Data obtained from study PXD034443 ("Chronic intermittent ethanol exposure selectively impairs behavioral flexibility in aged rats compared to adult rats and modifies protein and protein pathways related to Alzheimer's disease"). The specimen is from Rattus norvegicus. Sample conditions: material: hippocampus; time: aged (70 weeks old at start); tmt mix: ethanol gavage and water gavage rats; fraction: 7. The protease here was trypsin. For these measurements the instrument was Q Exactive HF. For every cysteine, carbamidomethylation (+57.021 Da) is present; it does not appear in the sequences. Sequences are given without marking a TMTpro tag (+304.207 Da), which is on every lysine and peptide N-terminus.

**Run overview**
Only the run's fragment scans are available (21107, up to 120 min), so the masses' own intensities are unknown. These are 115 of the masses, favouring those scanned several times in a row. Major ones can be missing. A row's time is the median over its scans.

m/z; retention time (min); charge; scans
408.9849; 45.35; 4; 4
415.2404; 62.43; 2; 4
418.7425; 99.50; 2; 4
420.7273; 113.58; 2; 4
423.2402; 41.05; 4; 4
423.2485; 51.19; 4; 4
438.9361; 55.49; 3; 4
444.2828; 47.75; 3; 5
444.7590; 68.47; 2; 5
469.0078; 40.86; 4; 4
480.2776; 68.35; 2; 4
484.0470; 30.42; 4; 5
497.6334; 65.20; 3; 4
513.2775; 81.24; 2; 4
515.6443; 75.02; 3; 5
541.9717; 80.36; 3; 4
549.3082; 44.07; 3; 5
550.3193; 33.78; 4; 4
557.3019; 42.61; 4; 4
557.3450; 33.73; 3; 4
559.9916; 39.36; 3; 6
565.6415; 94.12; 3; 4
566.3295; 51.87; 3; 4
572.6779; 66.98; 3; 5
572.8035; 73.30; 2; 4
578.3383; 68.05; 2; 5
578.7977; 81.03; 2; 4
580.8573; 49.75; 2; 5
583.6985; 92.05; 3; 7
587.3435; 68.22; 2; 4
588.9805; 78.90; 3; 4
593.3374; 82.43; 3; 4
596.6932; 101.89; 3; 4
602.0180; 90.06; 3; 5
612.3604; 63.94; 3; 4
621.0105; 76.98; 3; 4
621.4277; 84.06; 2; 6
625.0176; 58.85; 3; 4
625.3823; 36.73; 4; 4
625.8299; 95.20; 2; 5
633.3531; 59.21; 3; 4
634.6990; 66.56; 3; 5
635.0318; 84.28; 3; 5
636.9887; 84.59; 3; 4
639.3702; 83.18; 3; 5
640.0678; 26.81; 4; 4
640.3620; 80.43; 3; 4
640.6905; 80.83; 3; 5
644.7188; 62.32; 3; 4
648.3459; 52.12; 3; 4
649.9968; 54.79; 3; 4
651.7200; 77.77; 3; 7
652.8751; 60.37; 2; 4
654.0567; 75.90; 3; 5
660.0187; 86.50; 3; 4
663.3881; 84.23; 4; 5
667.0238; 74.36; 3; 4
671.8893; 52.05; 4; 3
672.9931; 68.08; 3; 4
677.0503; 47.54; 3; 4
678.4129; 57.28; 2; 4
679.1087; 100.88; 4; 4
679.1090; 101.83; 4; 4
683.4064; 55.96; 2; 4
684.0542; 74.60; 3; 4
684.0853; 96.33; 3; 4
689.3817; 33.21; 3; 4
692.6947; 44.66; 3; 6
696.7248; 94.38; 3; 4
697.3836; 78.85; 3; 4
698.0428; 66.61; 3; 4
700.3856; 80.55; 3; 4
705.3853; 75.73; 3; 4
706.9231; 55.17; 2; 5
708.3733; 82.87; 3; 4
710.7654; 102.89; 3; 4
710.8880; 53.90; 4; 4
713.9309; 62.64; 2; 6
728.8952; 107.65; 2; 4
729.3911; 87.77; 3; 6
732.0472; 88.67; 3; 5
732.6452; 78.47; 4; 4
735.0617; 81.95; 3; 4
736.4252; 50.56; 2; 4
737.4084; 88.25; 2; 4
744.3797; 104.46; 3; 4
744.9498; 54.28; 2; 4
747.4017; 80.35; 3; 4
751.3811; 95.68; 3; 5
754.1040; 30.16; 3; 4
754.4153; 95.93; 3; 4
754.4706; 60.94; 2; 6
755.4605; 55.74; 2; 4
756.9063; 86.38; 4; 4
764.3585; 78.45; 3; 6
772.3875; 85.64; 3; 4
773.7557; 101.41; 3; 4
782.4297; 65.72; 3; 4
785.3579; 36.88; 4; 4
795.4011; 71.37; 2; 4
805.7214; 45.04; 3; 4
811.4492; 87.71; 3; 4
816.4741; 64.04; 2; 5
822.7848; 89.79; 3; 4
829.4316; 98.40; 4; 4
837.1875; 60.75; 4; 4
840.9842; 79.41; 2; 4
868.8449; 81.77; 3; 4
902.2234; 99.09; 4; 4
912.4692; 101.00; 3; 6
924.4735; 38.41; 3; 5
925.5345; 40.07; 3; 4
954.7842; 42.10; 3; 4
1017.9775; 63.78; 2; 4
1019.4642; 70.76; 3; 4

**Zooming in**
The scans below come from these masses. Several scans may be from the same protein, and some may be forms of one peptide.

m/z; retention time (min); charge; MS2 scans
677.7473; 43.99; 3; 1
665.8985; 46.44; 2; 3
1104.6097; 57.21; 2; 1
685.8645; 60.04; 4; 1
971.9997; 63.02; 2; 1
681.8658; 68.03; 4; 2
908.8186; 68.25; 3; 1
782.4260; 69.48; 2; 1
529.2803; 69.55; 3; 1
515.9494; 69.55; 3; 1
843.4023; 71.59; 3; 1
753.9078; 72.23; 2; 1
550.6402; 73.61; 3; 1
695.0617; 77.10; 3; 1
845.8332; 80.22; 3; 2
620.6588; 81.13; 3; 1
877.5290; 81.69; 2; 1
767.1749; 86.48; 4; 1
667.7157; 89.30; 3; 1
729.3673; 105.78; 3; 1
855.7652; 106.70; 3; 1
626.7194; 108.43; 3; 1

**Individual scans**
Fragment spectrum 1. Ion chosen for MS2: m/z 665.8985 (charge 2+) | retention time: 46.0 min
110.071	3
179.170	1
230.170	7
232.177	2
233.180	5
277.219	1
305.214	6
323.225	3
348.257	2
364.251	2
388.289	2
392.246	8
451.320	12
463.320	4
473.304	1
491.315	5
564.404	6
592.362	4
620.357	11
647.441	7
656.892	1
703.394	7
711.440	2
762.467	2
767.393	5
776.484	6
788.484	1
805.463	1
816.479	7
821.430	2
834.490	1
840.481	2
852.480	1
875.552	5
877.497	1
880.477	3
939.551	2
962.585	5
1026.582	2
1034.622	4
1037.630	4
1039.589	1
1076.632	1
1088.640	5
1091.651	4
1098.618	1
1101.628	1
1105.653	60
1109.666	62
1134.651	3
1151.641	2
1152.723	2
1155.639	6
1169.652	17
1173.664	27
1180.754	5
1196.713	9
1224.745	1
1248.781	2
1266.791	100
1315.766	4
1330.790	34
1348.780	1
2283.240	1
Peak labels: none made
Peptide call: unknown

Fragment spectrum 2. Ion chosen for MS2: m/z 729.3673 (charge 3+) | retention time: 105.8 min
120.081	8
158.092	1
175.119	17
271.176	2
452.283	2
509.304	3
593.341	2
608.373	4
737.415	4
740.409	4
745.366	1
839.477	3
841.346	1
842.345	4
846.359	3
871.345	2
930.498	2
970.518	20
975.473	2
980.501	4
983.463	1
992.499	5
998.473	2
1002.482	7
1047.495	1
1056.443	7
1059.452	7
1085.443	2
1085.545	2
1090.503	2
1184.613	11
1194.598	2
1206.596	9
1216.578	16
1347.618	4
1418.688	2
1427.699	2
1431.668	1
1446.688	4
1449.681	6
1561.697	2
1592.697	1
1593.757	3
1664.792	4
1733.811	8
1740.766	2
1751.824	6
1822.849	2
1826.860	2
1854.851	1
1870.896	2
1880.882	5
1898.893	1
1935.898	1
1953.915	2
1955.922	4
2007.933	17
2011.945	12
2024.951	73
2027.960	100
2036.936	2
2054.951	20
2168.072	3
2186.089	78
Peak labels: 175.119 is y1, 593.341 is y5, 740.409 is y6, 839.477 is y7, 970.518 is y8, 1085.545 is y9, 1184.613 is y10, 1449.681 is y12, 452.283 is b1, 509.304 is b2, 608.373 is b3, 737.415 is b4, 1002.482 is b6, 1216.578 is b8, 1347.618 is b9, 1446.688 is b10, 1593.757 is b11, 1664.792 is b12, 1751.824 is b13, 1898.893 is b14, 158.092 is y1-NH3, 271.176 is y2-NH3, 1431.668 is y12-H2O, 1561.697 is y13-NH3, 1733.811 is b13-H2O, 1880.882 is b14-H2O, 1418.688 is a10, 1870.896 is a14, 2186.089 is precursor, 120.081 is F immonium
Peptide call: FGVEQDVDMVFASFIR with a sodium ion in place of a proton (+21.982 Da); the site is not settled
Posterior probability: 90%
Protein: Pyruvate kinase PKM (Pkm, P11980)

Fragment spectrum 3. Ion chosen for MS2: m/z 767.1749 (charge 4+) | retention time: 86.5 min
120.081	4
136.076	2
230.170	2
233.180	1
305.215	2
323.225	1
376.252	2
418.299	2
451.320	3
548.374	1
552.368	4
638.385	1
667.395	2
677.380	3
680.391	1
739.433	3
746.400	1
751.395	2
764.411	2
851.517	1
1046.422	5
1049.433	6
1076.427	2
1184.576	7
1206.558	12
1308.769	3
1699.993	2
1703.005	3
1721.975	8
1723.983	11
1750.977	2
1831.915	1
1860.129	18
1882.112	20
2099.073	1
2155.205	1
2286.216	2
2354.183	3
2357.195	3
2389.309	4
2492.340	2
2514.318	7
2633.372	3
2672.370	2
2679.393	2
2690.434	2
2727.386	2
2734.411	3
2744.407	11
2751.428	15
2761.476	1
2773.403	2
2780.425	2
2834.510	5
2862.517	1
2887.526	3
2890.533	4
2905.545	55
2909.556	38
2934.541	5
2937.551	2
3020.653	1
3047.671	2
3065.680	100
Peak labels: 451.320 is y1, 552.368 is y2, 667.395 is y3, 851.517 is y5, 1860.129 is y14, 2155.205 is y17, 2389.309 is y19, 2690.434 is y22, 376.252 is b1, 677.380 is b4, 764.411 is b5, 1206.558 is b9, 2286.216 is b19, 2514.318 is b21, 746.400 is b5-H2O, 1831.915 is b14-NH3, 2099.073 is b17-NH3, 3065.680 is precursor, 120.081 is F immonium, 136.076 is Y immonium, 305.215 is tag ion
Peptide call: AATESFASDPILYRPVAVALDTK + a sodium ion in place of a proton (+21.982 Da) (site open)
Posterior probability: 40%
Also possible: another sequence or form, probability 60%
Protein: Pyruvate kinase PKM (Pkm, P11980), if the peptide is right

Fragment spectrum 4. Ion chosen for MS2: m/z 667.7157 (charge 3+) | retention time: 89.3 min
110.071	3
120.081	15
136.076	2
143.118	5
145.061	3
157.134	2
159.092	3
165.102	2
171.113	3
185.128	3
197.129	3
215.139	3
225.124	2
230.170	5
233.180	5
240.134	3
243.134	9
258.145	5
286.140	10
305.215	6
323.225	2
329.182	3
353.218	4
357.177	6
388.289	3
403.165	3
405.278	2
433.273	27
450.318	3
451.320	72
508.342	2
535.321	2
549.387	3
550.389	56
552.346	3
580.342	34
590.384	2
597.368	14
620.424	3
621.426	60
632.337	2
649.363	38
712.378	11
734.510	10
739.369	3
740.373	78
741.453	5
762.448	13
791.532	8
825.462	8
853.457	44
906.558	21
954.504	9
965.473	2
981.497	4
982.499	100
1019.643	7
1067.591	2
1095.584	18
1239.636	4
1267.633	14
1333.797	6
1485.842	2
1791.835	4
Peak labels: 451.320 is y1, 550.389 is y2, 621.426 is y3, 734.510 is y4, 791.532 is y5, 906.558 is y6, 1019.643 is y7, 433.273 is b1, 580.342 is b2, 740.373 is b3, 853.457 is b4, 982.499 is b5, 1095.584 is b6, 1267.633 is b8, 965.473 is b5-NH3, 405.278 is a1, 552.346 is a2, 712.378 is a3, 825.462 is a4, 954.504 is a5, 1067.591 is a6, 1239.636 is a8, 143.118 is GL-CO internal, 157.134 is LA-CO internal, 171.113 is GL internal, 185.128 is LA internal, 215.139 is LE-CO internal, 225.124 is LE-H2O internal, 243.134 is LE internal, 286.140 is LN[Deamidated]G internal, 357.177 is N[Deamidated]GLA internal, 403.165 is CLE internal, 120.081 is F immonium, 305.215 is tag ion
Peptide call: QFCLELN[Deamidated]GLAVK
Posterior probability: 99%
Protein: MOB-like protein phocein (Mob4, Q9QYW3)

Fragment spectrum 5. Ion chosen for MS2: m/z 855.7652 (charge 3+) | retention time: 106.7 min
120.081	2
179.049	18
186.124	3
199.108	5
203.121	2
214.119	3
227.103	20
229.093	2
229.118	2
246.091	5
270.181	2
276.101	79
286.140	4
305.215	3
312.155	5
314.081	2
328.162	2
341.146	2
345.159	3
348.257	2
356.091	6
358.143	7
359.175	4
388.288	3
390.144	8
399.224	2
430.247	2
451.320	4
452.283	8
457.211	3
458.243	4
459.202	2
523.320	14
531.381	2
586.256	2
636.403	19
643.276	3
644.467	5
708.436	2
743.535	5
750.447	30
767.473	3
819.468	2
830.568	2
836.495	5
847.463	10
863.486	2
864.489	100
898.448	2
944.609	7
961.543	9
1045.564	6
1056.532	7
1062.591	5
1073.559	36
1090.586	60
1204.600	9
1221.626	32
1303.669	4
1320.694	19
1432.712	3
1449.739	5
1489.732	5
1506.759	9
Peak labels: 179.049 is y1, 276.101 is y2, 390.144 is y3, 452.283 is b1, 523.320 is b2, 636.403 is b3, 750.447 is b4, 864.489 is b5, 961.543 is b6, 1090.586 is b7, 1221.626 is b8, 1320.694 is b9, 1449.739 is b10, 1506.759 is b11, 847.463 is b5-NH3, 1073.559 is b7-NH3, 1204.600 is b8-NH3, 1303.669 is b9-NH3, 1432.712 is b10-NH3, 1489.732 is b11-NH3, 836.495 is a5, 1062.591 is a7, 186.124 is NV-CO internal, 199.108 is PE-CO internal, 214.119 is NV internal, 227.103 is PE internal, 229.093 is NN internal, 229.118 is VE internal, 246.091 is MN internal, 270.181 is GLV internal, 286.140 is VEG internal, 328.162 is NVN internal, 341.146 is NPE internal, 345.159 is MNV internal, 358.143 is PEM internal, 359.175 is LMN internal, 399.224 is VEGL internal, 457.211 is PEMV internal, 458.243 is VLMN internal, 459.202 is MNVN internal, 586.256 is PEMVE internal, 643.276 is PEMVEG internal, 120.081 is F immonium, 305.215 is tag ion
Peptide call: FALNNPEMVEGLVLMNVNPC
Posterior probability: 99%
Protein: Protein NDRG1 (Ndrg1, Q6JE36)

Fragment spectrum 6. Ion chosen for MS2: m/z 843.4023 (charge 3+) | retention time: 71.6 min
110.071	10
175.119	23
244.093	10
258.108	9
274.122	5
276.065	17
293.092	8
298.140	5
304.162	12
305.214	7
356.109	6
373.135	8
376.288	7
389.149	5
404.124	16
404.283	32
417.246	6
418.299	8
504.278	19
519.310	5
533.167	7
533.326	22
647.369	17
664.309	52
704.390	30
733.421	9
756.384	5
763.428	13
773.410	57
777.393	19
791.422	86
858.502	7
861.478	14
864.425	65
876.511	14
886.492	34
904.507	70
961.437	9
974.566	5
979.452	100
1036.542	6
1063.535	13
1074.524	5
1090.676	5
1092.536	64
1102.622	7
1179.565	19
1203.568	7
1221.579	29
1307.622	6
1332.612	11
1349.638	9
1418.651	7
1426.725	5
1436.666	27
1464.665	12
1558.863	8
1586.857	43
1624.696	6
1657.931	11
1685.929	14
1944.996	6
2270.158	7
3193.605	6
Peak labels: 175.119 is y1, 304.162 is y2, 417.246 is y3, 504.278 is y4, 664.309 is y5, 777.393 is y6, 864.425 is y7, 979.452 is y8, 1092.536 is y9, 1221.579 is y10, 1349.638 is y11, 1464.665 is y12, 1624.696 is y13, 404.283 is b1, 533.326 is b2, 647.369 is b3, 704.390 is b4, 791.422 is b5, 904.507 is b6, 1179.565 is b8, 1307.622 is b9, 1436.666 is b10, 961.437 is y8-H2O, 1074.524 is y9-H2O, 1203.568 is y10-H2O, 1332.612 is y11-NH3, 773.410 is b5-H2O, 886.492 is b6-H2O, 1418.651 is b10-H2O, 376.288 is a1, 763.428 is a5, 876.511 is a6, 244.093 is EN internal, 258.108 is QE internal, 274.122 is LC internal, 276.065 is CD internal, 373.135 is DQE internal, 389.149 is LCD internal, 404.124 is CDQ internal, 533.167 is CDQE internal, 305.214 is tag ion
Peptide call: VENGSLCDQEIDSICSIER
Posterior probability: 99%
Protein: Phosphatidylinositol 3,4,5-trisphosphate 3-phosphatase and dual-specificity protein phosphatase PTEN (Pten, O54857)

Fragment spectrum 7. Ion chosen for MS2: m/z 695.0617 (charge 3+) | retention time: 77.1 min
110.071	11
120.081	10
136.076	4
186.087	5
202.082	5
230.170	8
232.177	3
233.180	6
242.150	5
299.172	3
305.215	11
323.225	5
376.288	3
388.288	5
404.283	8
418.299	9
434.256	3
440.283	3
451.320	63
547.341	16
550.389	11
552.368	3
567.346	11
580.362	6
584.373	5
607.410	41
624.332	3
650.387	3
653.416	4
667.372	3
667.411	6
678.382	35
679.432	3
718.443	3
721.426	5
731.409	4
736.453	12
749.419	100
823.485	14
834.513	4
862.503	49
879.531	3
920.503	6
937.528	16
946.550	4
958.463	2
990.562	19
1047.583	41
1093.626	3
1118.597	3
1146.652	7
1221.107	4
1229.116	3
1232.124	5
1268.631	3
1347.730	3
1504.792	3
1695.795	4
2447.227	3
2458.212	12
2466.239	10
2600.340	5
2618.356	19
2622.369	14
Peak labels: 451.320 is y1, 550.389 is y2, 607.410 is y3, 736.453 is y4, 823.485 is y5, 937.528 is y6, 1093.626 is y8, 418.299 is b1, 547.341 is b2, 678.382 is b3, 749.419 is b4, 862.503 is b5, 990.562 is b6, 1047.583 is b7, 1146.652 is b8, 1347.730 is b10, 718.443 is y4-H2O, 920.503 is y6-NH3, 731.409 is b4-H2O, 650.387 is a3, 721.426 is a4, 834.513 is a5, 186.087 is QG internal, 202.082 is NS internal, 242.150 is LQ internal, 299.172 is LQG internal, 305.215 is tag ion
Peptide call: LEMALQGVNSEGVK
Posterior probability: 99%
Protein: 1-aminocyclopropane-1-carboxylate synthase-like (Accs, F1LXH1)

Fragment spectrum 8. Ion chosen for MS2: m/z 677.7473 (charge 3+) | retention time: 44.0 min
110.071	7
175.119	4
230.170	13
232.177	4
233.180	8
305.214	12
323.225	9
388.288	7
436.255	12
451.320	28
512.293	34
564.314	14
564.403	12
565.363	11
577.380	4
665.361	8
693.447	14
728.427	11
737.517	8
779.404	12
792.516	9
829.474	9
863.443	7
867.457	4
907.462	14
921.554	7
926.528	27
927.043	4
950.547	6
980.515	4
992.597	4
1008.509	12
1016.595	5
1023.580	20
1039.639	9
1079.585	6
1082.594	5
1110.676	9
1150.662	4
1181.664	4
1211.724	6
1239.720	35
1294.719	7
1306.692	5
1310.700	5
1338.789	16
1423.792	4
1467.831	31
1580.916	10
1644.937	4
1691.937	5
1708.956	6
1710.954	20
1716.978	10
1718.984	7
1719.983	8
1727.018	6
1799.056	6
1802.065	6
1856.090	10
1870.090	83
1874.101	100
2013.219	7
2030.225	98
Peak labels: 451.320 is y1, 564.403 is y2, 693.447 is y3, 792.516 is y4, 921.554 is y5, 992.597 is y6, 1150.662 is y8, 1294.719 is y10, 737.517 is b1, 1039.639 is b5, 1110.676 is b6, 1239.720 is b7, 1338.789 is b8, 1467.831 is b9, 1580.916 is b10, 1211.724 is a7, 305.214 is tag ion
Peptide call: KGSGTAEVELK
Posterior probability: 99%
Protein: Pyruvate kinase PKM (Pkm, P11980)

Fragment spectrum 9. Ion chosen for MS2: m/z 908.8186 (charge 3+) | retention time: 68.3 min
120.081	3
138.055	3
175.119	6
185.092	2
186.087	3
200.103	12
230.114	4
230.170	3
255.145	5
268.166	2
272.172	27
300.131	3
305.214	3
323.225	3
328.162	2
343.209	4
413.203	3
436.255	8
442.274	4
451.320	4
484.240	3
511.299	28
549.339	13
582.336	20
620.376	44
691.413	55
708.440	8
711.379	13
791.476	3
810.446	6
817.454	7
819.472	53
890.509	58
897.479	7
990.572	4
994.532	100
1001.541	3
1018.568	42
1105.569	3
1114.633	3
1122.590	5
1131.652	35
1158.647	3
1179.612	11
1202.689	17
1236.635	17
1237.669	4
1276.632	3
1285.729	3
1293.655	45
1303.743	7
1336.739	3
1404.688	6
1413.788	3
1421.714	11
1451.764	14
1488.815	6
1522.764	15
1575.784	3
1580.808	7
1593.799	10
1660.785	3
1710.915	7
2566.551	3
Peak labels: 175.119 is y1, 272.172 is y2, 343.209 is y3, 511.299 is y5, 582.336 is y6, 711.379 is y7, 810.446 is y8, 897.479 is y9, 994.532 is y10, 1122.590 is y11, 1179.612 is y12, 1236.635 is y13, 1293.655 is y14, 1421.714 is y15, 1522.764 is y16, 1593.799 is y17, 436.255 is b1, 549.339 is b2, 620.376 is b3, 691.413 is b4, 819.472 is b5, 890.509 is b6, 1018.568 is b7, 1131.652 is b8, 1202.689 is b9, 1303.743 is b10, 1488.815 is b12, 255.145 is y2-NH3, 1105.569 is y11-NH3, 1276.632 is y14-NH3, 1404.688 is y15-NH3, 1575.784 is y17-H2O, 1001.541 is b7-NH3, 1114.633 is b8-NH3, 1285.729 is b10-H2O, 1413.788 is b11-H2O, 791.476 is a5, 990.572 is a7, 185.092 is PS internal, 186.087 is QG internal, 200.103 is AQ internal, 230.114 is TQ internal, 300.131 is QGGG internal, 328.162 is QAQ internal, 413.203 is PSVE internal, 484.240 is PSVEA internal, 305.214 is tag ion
Peptide call: MLAAQAQLATQGGGQPSVEAPAAPR
Posterior probability: 99%
Protein: Mitochondrial glutamate carrier 1 (Slc25a22, A0A0G2K5L2)

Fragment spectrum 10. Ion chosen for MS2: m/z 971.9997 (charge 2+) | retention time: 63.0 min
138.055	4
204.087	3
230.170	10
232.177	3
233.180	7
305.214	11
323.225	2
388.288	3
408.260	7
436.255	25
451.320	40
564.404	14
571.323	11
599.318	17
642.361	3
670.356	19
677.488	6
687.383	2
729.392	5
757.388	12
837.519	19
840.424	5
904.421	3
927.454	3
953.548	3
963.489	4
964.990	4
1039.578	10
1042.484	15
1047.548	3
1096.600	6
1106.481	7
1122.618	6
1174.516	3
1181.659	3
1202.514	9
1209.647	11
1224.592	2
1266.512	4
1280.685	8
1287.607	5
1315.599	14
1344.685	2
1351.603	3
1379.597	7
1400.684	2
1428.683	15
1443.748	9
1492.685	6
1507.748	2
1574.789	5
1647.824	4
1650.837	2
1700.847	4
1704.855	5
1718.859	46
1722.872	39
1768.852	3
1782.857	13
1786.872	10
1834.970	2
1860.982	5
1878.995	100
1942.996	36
Peak labels: 451.320 is y1, 564.404 is y2, 677.488 is y3, 837.519 is y4, 1039.578 is y6, 1344.685 is y9, 1507.748 is y10, 436.255 is b1, 599.318 is b2, 670.356 is b3, 757.388 is b4, 904.421 is b5, 1106.481 is b7, 1266.512 is b8, 1379.597 is b9, 1492.685 is b10, 1122.618 is y7-CH4SO, 1209.647 is y8-CH4SO, 1280.685 is y9-CH4SO, 1443.748 is y10-CH4SO, 840.424 is b5-CH4SO, 927.454 is b6-CH4SO, 1042.484 is b7-CH4SO, 1202.514 is b8-CH4SO, 1315.599 is b9-CH4SO, 1428.683 is b10-CH4SO, 408.260 is a1, 571.323 is a2, 642.361 is a3, 729.392 is a4, 1351.603 is a9, 963.489 is precursor-NH3(2+), 1942.996 is precursor, 305.214 is tag ion
Peptide call: MYASM[Oxidation]SDCLIK
Posterior probability: 99%
Protein: Mitochondrial glutamate carrier 1 (Slc25a22, A0A0G2K5L2)

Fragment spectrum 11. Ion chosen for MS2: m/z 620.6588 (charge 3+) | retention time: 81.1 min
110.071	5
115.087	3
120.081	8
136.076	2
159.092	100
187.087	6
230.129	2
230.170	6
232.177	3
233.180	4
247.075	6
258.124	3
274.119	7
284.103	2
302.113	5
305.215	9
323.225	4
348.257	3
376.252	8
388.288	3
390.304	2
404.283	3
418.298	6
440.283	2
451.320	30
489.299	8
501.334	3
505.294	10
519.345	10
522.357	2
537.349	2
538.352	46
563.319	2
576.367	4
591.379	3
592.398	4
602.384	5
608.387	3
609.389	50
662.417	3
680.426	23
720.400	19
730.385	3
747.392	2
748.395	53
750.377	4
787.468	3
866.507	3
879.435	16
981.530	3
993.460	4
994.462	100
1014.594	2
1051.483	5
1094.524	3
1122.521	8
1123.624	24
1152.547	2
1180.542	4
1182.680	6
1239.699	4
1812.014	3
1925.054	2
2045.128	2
Peak labels: 451.320 is y1, 538.352 is y2, 609.389 is y3, 680.426 is y4, 866.507 is y5, 981.530 is y6, 376.252 is b1, 505.294 is b2, 748.395 is b4, 879.435 is b5, 994.462 is b6, 1180.542 is b7, 591.379 is y3-H2O, 662.417 is y4-H2O, 730.385 is b4-H2O, 348.257 is a1, 720.400 is a4, 1152.547 is a7, 230.129 is WA-CO internal, 247.075 is MD internal, 258.124 is WA internal, 274.119 is DW-CO internal, 302.113 is DW internal, 159.092 is W immonium, 305.215 is tag ion
Peptide call: AEGWMDWAASK
Posterior probability: 99%
Protein: Protein NDRG1 (Ndrg1, Q6JE36)

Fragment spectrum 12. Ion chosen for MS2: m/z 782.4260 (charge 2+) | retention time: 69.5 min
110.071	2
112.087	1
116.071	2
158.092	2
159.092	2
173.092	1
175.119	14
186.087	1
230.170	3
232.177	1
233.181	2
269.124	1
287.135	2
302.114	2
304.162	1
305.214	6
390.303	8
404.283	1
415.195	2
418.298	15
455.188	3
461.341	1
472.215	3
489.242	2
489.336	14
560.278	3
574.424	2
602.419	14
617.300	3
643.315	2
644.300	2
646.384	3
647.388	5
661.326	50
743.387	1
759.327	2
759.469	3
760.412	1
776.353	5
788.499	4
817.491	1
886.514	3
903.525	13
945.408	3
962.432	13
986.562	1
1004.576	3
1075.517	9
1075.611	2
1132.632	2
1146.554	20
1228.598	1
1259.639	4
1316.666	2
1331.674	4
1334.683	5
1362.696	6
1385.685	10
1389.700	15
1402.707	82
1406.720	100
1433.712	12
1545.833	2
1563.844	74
Peak labels: 175.119 is y1, 304.162 is y2, 489.242 is y4, 560.278 is y5, 661.326 is y6, 776.353 is y7, 962.432 is y8, 1075.517 is y9, 1146.554 is y10, 418.298 is b1, 489.336 is b2, 602.419 is b3, 788.499 is b4, 903.525 is b5, 1004.576 is b6, 1075.611 is b7, 1132.632 is b8, 158.092 is y1-NH3, 287.135 is y2-NH3, 415.195 is y3-NH3, 472.215 is y4-NH3, 643.315 is y6-H2O, 644.300 is y6-NH3, 759.327 is y7-NH3, 945.408 is y8-NH3, 986.562 is b6-H2O, 390.303 is a1, 461.341 is a2, 574.424 is a3, 1563.844 is precursor, 112.087 is R-NH3 immonium, 159.092 is W immonium, 305.214 is tag ion
Peptide call: LAIWDTAGQER
Posterior probability: 99%
Protein: Ras-related protein Rab-18 (Rab18, Q5EB77) (or a close relative)

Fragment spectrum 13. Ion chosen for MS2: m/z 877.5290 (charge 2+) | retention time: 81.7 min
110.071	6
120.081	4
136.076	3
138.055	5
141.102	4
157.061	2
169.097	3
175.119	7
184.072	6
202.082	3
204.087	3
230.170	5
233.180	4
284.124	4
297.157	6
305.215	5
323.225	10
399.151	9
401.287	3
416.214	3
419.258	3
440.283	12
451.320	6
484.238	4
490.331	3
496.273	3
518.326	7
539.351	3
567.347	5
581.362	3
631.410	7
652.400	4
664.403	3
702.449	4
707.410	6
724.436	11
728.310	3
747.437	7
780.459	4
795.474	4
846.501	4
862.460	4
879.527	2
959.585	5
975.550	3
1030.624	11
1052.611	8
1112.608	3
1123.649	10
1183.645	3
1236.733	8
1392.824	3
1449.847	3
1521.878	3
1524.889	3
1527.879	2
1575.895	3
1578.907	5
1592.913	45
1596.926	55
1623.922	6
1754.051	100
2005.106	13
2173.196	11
Peak labels: 175.119 is y1, 401.287 is y3, 724.436 is y6, 795.474 is y7, 1052.611 is y10, 1123.649 is y11, 1236.733 is y12, 1392.824 is y14, 419.258 is b2, 518.326 is b3, 631.410 is b4, 702.449 is b5, 846.501 is b7, 959.585 is b8, 1030.624 is b9, 707.410 is y6-NH3, 490.331 is a3, 1754.051 is precursor, 305.215 is tag ion
Peptide call: GGVIAGSLAPPELIR
Posterior probability: 99%
Protein: Medium-chain acyl-CoA ligase ACSF2, mitochondrial (Acsf2, Q499N5)

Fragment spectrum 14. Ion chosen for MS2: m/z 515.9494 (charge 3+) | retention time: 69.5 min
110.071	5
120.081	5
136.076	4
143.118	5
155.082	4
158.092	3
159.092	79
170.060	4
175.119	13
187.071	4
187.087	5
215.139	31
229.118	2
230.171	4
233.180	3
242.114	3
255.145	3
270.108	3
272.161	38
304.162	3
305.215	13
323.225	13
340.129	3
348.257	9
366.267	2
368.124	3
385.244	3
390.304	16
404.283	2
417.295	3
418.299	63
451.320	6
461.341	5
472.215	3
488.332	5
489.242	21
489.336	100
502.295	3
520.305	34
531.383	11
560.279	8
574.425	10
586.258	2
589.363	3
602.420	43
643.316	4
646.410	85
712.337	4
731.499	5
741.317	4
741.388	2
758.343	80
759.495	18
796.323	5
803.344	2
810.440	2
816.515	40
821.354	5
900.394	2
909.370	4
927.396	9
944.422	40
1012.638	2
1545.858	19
Against scan 12, this peptide measures about 18.01 Da lighter. Recurring here: scan 12's b1, b2, b3, y1, y2, y4 and y5. Moved by the same mass: scan 12's y6 to 643.316, y7 to 758.343, y8 to 944.422.
Peak labels: 175.119 is y1, 304.162 is y2, 489.242 is y4, 560.279 is y5, 643.316 is y6, 758.343 is y7, 944.422 is y8, 418.299 is b1, 489.336 is b2, 602.420 is b3, 158.092 is y1-NH3, 472.215 is y4-NH3, 741.317 is y7-NH3, 927.396 is y8-NH3, 390.304 is a1, 461.341 is a2, 574.425 is a3, 155.082 is T[Dehydrated]A internal, 270.108 is DT[Dehydrated]A internal, 159.092 is W immonium, 305.215 is tag ion
Peptide call: LAIWDT[Dehydrated]AGQER
Posterior probability: 75%
Also possible: LAIWD[Dehydrated]TAGQER, probability 15%
Protein: Ras-related protein Rab-18 (Rab18, Q5EB77) (or a close relative)

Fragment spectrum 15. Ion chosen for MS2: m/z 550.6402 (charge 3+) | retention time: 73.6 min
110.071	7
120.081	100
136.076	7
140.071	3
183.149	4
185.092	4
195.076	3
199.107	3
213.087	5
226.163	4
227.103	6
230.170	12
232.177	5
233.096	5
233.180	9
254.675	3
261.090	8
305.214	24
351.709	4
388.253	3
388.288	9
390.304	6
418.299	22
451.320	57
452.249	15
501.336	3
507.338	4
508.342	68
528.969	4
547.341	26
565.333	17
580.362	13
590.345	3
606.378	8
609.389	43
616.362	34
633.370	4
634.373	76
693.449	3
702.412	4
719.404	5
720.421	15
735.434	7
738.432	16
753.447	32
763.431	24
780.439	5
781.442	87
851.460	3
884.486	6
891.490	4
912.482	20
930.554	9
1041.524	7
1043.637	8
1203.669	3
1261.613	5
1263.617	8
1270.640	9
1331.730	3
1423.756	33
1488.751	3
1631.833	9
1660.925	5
Peak labels: 451.320 is y1, 226.163 is y1(2+), 508.342 is y2, 254.675 is y2(2+), 609.389 is y3, 738.432 is y4, 418.299 is b1, 547.341 is b2, 634.373 is b3, 781.442 is b4, 912.482 is b5, 1041.524 is b6, 720.421 is y4-H2O, 851.460 is y5-H2O, 616.362 is b3-H2O, 763.431 is b4-H2O, 390.304 is a1, 606.378 is a3, 753.447 is a4, 884.486 is a5, 233.096 is ME-CO internal, 261.090 is ME internal, 120.081 is F immonium, 305.214 is tag ion
Peptide call: LESFMETGK
Posterior probability: 99%
Protein: Interferon-inducible double-stranded RNA-dependent protein kinase activator A (Prkra, Q4V8C7)

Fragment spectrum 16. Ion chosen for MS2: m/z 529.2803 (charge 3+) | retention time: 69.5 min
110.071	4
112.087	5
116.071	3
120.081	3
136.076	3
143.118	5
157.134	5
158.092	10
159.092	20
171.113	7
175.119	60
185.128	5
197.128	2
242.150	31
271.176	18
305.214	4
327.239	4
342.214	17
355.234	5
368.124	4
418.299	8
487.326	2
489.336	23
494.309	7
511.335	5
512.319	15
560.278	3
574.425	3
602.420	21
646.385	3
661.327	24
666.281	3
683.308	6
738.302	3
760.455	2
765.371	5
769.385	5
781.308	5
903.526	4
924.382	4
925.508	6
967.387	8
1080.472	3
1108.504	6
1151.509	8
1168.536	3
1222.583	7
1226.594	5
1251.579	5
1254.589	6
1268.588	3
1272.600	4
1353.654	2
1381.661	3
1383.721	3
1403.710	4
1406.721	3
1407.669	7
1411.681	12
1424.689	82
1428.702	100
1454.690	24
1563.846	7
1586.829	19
Relative to scan 12, the neutral mass is about 21.98 Da heavier. The peaks in common include scan 12's b1, b2, b3, y1, y5 and y6. Moved by the same mass: scan 12's b5 to 925.508, y10 to 1168.536.
Peak labels: 175.119 is y1, 560.278 is y5, 661.327 is y6, 1168.536 is y10, 418.299 is b1, 489.336 is b2, 602.420 is b3, 925.508 is b5, 158.092 is y1-NH3, 781.308 is y7-NH3, 967.387 is y8-NH3, 1080.472 is y9-NH3, 1151.509 is y10-NH3, 574.425 is a3, 112.087 is R-NH3 immonium, 159.092 is W immonium, 305.214 is tag ion
Peptide call: LAIWDTAGQER with a sodium ion in place of a proton (+21.982 Da) (unlocalised)
Posterior probability: 90%
Protein: Ras-related protein Rab-18 (Rab18, Q5EB77) (or a close relative)

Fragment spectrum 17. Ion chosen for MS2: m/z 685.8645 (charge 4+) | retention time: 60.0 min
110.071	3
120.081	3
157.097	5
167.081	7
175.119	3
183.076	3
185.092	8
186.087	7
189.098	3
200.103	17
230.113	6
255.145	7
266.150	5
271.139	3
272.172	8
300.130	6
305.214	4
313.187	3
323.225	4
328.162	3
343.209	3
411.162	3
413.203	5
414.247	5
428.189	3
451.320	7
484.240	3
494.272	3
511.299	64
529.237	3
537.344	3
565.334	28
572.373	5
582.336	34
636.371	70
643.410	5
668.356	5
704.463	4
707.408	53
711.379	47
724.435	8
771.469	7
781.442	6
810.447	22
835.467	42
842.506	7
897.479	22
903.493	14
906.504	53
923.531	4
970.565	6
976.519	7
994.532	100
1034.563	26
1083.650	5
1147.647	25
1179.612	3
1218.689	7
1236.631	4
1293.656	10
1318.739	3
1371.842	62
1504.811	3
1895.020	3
Relative to scan 9, this peptide measures about 15.99 Da heavier. Recurring here: that scan's y6, y7, y8, y9, y10, y12, y13 and y14. Shifted by that mass: that scan's b2 to 565.334, b3 to 636.371, b4 to 707.408, b5 to 835.467, b6 to 906.504.
Peak labels: 175.119 is y1, 272.172 is y2, 343.209 is y3, 414.247 is y4, 511.299 is y5, 582.336 is y6, 711.379 is y7, 810.447 is y8, 897.479 is y9, 994.532 is y10, 1179.612 is y12, 1236.631 is y13, 1293.656 is y14, 565.334 is b2, 636.371 is b3, 707.408 is b4, 835.467 is b5, 906.504 is b6, 1034.563 is b7, 1147.647 is b8, 1218.689 is b9, 1504.811 is b12, 255.145 is y2-NH3, 494.272 is y5-NH3, 976.519 is y10-H2O, 572.373 is b3-CH4SO, 643.410 is b4-CH4SO, 771.469 is b5-CH4SO, 842.506 is b6-CH4SO, 970.565 is b7-CH4SO, 1083.650 is b8-CH4SO, 537.344 is a2, 157.097 is PS-CO internal, 167.081 is PS-H2O internal, 185.092 is PS internal, 186.087 is QG internal, 200.103 is AQ internal, 230.113 is TQ internal, 271.139 is AAQ internal, 300.130 is QGGG internal, 313.187 is AQL internal, 328.162 is QAQ internal, 413.203 is PSVE internal, 484.240 is PSVEA internal, 305.214 is tag ion
Peptide call: M[Oxidation]LAAQAQLATQGGGQPSVEAPAAPR
Posterior probability: 99%
Protein: Mitochondrial glutamate carrier 1 (Slc25a22, A0A0G2K5L2)

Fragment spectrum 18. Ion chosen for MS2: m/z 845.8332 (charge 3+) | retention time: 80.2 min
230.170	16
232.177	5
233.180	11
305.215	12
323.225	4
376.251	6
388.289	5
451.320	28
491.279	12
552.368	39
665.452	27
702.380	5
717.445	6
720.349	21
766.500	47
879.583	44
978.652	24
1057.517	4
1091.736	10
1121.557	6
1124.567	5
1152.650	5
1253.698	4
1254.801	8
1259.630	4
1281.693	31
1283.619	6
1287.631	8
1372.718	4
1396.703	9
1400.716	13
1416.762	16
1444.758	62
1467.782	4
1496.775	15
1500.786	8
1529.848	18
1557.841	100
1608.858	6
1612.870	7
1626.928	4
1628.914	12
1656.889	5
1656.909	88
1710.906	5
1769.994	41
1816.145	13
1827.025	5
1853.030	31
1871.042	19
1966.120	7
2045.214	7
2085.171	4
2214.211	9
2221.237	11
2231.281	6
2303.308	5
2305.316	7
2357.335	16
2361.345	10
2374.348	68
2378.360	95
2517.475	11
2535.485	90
Peak labels: 451.320 is y1, 552.368 is y2, 665.452 is y3, 766.500 is y4, 879.583 is y5, 978.652 is y6, 1091.736 is y7, 1254.801 is y8, 1816.145 is y10, 2045.214 is y12, 376.251 is b1, 491.279 is b2, 720.349 is b4, 1152.650 is b5, 1281.693 is b6, 1444.758 is b7, 1557.841 is b8, 1656.909 is b9, 1769.994 is b10, 1871.042 is b11, 2085.171 is b13, 1853.030 is b11-H2O, 1966.120 is b12-H2O, 1253.698 is a6, 1416.762 is a7, 1529.848 is a8, 1628.914 is a9, 2535.485 is precursor, 305.215 is tag ion
Peptide call: ADNDKEYLVLTLTK
Posterior probability: 99%
Protein: Phosphatidylinositol 3,4,5-trisphosphate 3-phosphatase and dual-specificity protein phosphatase PTEN (Pten, O54857)

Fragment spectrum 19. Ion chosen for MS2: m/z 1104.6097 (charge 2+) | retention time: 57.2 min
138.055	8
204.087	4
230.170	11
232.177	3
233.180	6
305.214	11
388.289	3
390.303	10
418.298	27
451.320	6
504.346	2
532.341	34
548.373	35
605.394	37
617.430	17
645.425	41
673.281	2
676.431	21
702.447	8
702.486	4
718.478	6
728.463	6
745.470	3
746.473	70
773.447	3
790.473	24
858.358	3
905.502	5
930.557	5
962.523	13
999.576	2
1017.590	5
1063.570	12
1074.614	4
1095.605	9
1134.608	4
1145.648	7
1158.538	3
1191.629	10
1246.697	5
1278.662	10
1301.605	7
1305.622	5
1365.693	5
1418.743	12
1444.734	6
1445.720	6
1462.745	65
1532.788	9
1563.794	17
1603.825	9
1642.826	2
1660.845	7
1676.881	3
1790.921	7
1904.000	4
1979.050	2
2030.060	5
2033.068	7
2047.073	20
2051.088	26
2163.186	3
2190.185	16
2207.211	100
Peak labels: 451.320 is y1, 548.373 is y2, 605.394 is y3, 676.431 is y4, 790.473 is y5, 905.502 is y6, 962.523 is y7, 1063.570 is y8, 1134.608 is y9, 1191.629 is y10, 1278.662 is y11, 1365.693 is y12, 1462.745 is y13, 1563.794 is y14, 1676.881 is y15, 1790.921 is y16, 418.298 is b1, 532.341 is b2, 645.425 is b3, 746.473 is b4, 930.557 is b6, 1017.590 is b7, 1074.614 is b8, 1145.648 is b9, 1246.697 is b10, 1418.743 is b12, 1532.788 is b13, 1603.825 is b14, 1660.845 is b15, 773.447 is y5-NH3, 1444.734 is y13-H2O, 1445.720 is y13-NH3, 728.463 is b4-H2O, 999.576 is b7-H2O, 1642.826 is b15-H2O, 390.303 is a1, 504.346 is a2, 617.430 is a3, 718.478 is a4, 1095.605 is precursor-H2O(2+), 305.214 is tag ion
Peptide call: LNITPSSGATGN[Deamidated]NAGPK
Posterior probability: 99%
Protein: Protein NDRG1 (Ndrg1, Q6JE36)

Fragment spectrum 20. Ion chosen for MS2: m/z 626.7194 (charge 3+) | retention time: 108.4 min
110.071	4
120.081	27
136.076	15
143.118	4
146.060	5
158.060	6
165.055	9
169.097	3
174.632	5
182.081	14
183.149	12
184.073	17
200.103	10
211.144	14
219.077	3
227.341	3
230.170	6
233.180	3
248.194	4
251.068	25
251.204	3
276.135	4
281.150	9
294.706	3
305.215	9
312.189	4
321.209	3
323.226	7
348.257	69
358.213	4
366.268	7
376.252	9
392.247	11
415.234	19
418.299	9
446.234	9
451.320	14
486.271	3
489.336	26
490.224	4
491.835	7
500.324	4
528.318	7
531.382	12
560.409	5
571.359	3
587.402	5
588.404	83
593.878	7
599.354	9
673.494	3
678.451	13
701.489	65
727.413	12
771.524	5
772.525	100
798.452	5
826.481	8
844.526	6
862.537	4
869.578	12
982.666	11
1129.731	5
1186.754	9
Peak labels: 182.081 is y1, 281.150 is y2, 376.252 is b1, 489.336 is b2, 588.404 is b3, 701.489 is b4, 772.525 is b5, 869.578 is b6, 982.666 is b7, 1129.731 is b8, 1186.754 is b9, 348.257 is a1, 560.409 is a3, 673.494 is a4, 169.097 is AP internal, 183.149 is PL-CO internal, 200.103 is AQ internal, 211.144 is PL internal, 358.213 is PLF internal, 415.234 is PLFG internal, 528.318 is PLFGI internal, 599.354 is PLFGIA internal, 120.081 is F immonium, 136.076 is Y immonium, 305.215 is tag ion
Peptide call: ALVIAPLFGIAQVVY
Posterior probability: 99%
Protein: Mitochondrial glutamate carrier 1 (Slc25a22, A0A0G2K5L2)

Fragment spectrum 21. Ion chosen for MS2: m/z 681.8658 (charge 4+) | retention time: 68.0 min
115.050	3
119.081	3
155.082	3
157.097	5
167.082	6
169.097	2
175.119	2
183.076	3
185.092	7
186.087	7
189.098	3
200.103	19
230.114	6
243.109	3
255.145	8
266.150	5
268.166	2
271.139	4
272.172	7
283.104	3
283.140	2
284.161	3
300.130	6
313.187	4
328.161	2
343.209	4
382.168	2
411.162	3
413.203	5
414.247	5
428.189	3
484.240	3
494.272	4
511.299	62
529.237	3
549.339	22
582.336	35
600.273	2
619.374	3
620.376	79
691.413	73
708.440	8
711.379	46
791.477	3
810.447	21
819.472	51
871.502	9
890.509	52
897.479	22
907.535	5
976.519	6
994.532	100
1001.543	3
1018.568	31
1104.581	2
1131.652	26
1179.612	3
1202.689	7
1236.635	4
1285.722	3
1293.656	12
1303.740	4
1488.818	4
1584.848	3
Same neutral mass as scan 9, in a different charge state and at about the same time. Shared peaks include scan 9's y6, y7, y8, y9, y10, y12, y13 and y14.
Peak labels: 175.119 is y1, 272.172 is y2, 343.209 is y3, 414.247 is y4, 511.299 is y5, 582.336 is y6, 711.379 is y7, 810.447 is y8, 897.479 is y9, 994.532 is y10, 1179.612 is y12, 1236.635 is y13, 1293.656 is y14, 549.339 is b2, 620.376 is b3, 691.413 is b4, 819.472 is b5, 890.509 is b6, 1018.568 is b7, 1131.652 is b8, 1202.689 is b9, 1303.740 is b10, 1488.818 is b12, 255.145 is y2-NH3, 494.272 is y5-NH3, 976.519 is y10-H2O, 1104.581 is y11-H2O, 1001.543 is b7-NH3, 1285.722 is b10-H2O, 1584.848 is b14-H2O, 791.477 is a5, 115.050 is GG internal, 157.097 is PS-CO internal, 167.082 is PS-H2O internal, 169.097 is AP internal, 185.092 is PS internal, 186.087 is QG internal, 200.103 is AQ internal, 230.114 is TQ internal, 243.109 is QGG internal, 266.150 is PSV-H2O internal, 271.139 is AAQ internal, 283.140 is GQP internal, 284.161 is PSV internal, 300.130 is QGGG internal, 313.187 is AQL internal, 328.161 is QAQ internal, 413.203 is PSVE internal, 484.240 is PSVEA internal
Peptide call: MLAAQAQLATQGGGQPSVEAPAAPR
Posterior probability: 99%
Protein: Mitochondrial glutamate carrier 1 (Slc25a22, A0A0G2K5L2)

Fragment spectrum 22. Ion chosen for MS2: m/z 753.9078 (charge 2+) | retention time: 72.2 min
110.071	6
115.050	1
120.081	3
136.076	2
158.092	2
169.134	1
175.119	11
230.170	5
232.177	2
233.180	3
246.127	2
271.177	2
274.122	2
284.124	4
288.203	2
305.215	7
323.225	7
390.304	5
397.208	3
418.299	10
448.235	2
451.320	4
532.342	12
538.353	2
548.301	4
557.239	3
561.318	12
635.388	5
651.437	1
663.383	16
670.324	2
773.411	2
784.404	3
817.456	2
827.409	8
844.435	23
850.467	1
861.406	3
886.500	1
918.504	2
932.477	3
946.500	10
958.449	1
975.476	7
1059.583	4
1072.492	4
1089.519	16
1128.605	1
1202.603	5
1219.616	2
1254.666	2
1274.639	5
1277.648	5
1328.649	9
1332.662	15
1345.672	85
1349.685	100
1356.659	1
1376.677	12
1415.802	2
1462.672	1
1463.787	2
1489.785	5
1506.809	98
Peak labels: 175.119 is y1, 288.203 is y2, 448.235 is y3, 561.318 is y4, 844.435 is y7, 975.476 is y8, 1089.519 is y9, 418.299 is b1, 532.342 is b2, 663.383 is b3, 817.456 is b5, 946.500 is b6, 1059.583 is b7, 1219.616 is b8, 158.092 is y1-NH3, 271.177 is y2-NH3, 827.409 is y7-NH3, 958.449 is y8-NH3, 1072.492 is y9-NH3, 390.304 is a1, 635.388 is a3, 918.504 is a6, 1506.809 is precursor, 284.124 is PGE internal, 397.208 is PGEL internal, 557.239 is PGELC internal, 670.324 is PGELCI internal, 305.215 is tag ion
Peptide call: LNMPGELCIR
Posterior probability: 99%
Protein: Medium-chain acyl-CoA ligase ACSF2, mitochondrial (Acsf2, Q499N5)

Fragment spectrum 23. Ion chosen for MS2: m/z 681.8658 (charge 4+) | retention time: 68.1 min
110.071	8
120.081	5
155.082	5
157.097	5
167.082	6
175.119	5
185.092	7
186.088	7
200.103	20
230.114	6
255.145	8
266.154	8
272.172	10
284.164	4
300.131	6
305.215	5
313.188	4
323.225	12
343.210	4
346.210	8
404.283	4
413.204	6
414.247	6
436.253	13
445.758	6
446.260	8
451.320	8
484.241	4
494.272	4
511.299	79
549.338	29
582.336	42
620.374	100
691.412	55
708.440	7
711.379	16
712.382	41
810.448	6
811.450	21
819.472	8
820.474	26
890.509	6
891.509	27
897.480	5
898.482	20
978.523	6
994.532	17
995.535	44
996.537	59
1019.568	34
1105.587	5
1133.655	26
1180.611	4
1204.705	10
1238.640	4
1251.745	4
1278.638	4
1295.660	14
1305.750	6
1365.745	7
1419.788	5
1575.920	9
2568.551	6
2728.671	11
The same precursor as scan 21 and at about the same time. Recurring here: that scan's y3, y4, y5, y6, y7, y8, y9 and y10.
Peak labels: 175.119 is y1, 272.172 is y2, 343.210 is y3, 414.247 is y4, 511.299 is y5, 582.336 is y6, 711.379 is y7, 810.448 is y8, 897.480 is y9, 994.532 is y10, 436.253 is b1, 549.338 is b2, 620.374 is b3, 691.412 is b4, 819.472 is b5, 890.509 is b6, 255.145 is y2-NH3, 494.272 is y5-NH3, 157.097 is PS-CO internal, 167.082 is PS-H2O internal, 185.092 is PS internal, 186.088 is QG internal, 200.103 is AQ internal, 230.114 is TQ internal, 300.131 is QGGG internal, 313.188 is AQL internal, 413.204 is PSVE internal, 484.241 is PSVEA internal, 305.215 is tag ion
Peptide call: MLAAQAQLATQGGGQPSVEAPAAPR
Posterior probability: 99%
Protein: Mitochondrial glutamate carrier 1 (Slc25a22, A0A0G2K5L2)

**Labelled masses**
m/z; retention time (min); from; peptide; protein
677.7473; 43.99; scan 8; KGSGTAEVELK; Pkm
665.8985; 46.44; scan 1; unknown; -
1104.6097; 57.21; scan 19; LNITPSSGATGN[Deamidated]NAGPK; Ndrg1
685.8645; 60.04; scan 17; M[Oxidation]LAAQAQLATQGGGQPSVEAPAAPR; Slc25a22
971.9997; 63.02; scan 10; MYASM[Oxidation]SDCLIK; Slc25a22
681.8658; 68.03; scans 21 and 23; MLAAQAQLATQGGGQPSVEAPAAPR; Slc25a22
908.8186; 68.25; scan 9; MLAAQAQLATQGGGQPSVEAPAAPR; Slc25a22
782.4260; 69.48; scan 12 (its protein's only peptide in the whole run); LAIWDTAGQER; Rab18 (or a close relative) (rests on one peptide)
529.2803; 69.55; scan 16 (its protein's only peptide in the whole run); LAIWDTAGQER, carrying a sodium ion in place of a proton (+21.982 Da) at an undetermined site; Rab18 (or a close relative) (rests on one peptide)
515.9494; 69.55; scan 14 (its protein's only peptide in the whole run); LAIWDT[Dehydrated]AGQER (site uncertain); Rab18 (or a close relative) (rests on one peptide)
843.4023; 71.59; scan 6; VENGSLCDQEIDSICSIER; Pten
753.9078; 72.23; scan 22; LNMPGELCIR; Acsf2
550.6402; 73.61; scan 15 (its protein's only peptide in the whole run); LESFMETGK; Prkra (rests on one peptide)
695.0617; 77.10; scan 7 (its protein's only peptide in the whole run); LEMALQGVNSEGVK; Accs (rests on one peptide)
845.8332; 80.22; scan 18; ADNDKEYLVLTLTK; Pten
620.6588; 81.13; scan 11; AEGWMDWAASK; Ndrg1
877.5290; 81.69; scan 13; GGVIAGSLAPPELIR; Acsf2
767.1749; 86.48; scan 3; AATESFASDPILYRPVAVALDTK and a sodium ion in place of a proton (+21.982 Da), position not fixed by the fragments (only a guess); Pkm, if the peptide is right
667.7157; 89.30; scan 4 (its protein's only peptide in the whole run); QFCLELN[Deamidated]GLAVK; Mob4 (rests on one peptide)
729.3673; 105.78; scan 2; FGVEQDVDMVFASFIR + a sodium ion in place of a proton (+21.982 Da) (site open); Pkm
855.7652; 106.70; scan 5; FALNNPEMVEGLVLMNVNPC; Ndrg1
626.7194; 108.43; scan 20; ALVIAPLFGIAQVVY; Slc25a22

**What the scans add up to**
- Scans 2 and 8: 2 peptides of Pyruvate kinase PKM (Pkm, P11980). These scans cover residues 125-135 and 231-246 of its 531 residues. Scan 3 may belong here too.
- Scans 5, 11 and 19: 3 peptides of Protein NDRG1 (Ndrg1, Q6JE36). These scans cover residues 149-179 and 372-388 of its 394 residues.
- Scans 6 and 18: 2 peptides of Phosphatidylinositol 3,4,5-trisphosphate 3-phosphatase and dual-specificity protein phosphatase PTEN (Pten, O54857). These scans cover residues 290-322 of its 403 residues.
- Scans 9, 10, 17, 20, 21 and 23: 3 peptides of Mitochondrial glutamate carrier 1 (Slc25a22, A0A0G2K5L2). These scans cover residues 45-55, 143-167 and 292-306 of its 323 residues.
- Scans 13 and 22: 2 peptides of Medium-chain acyl-CoA ligase ACSF2, mitochondrial (Acsf2, Q499N5). These scans cover residues 379-393 and 455-464 of its 615 residues.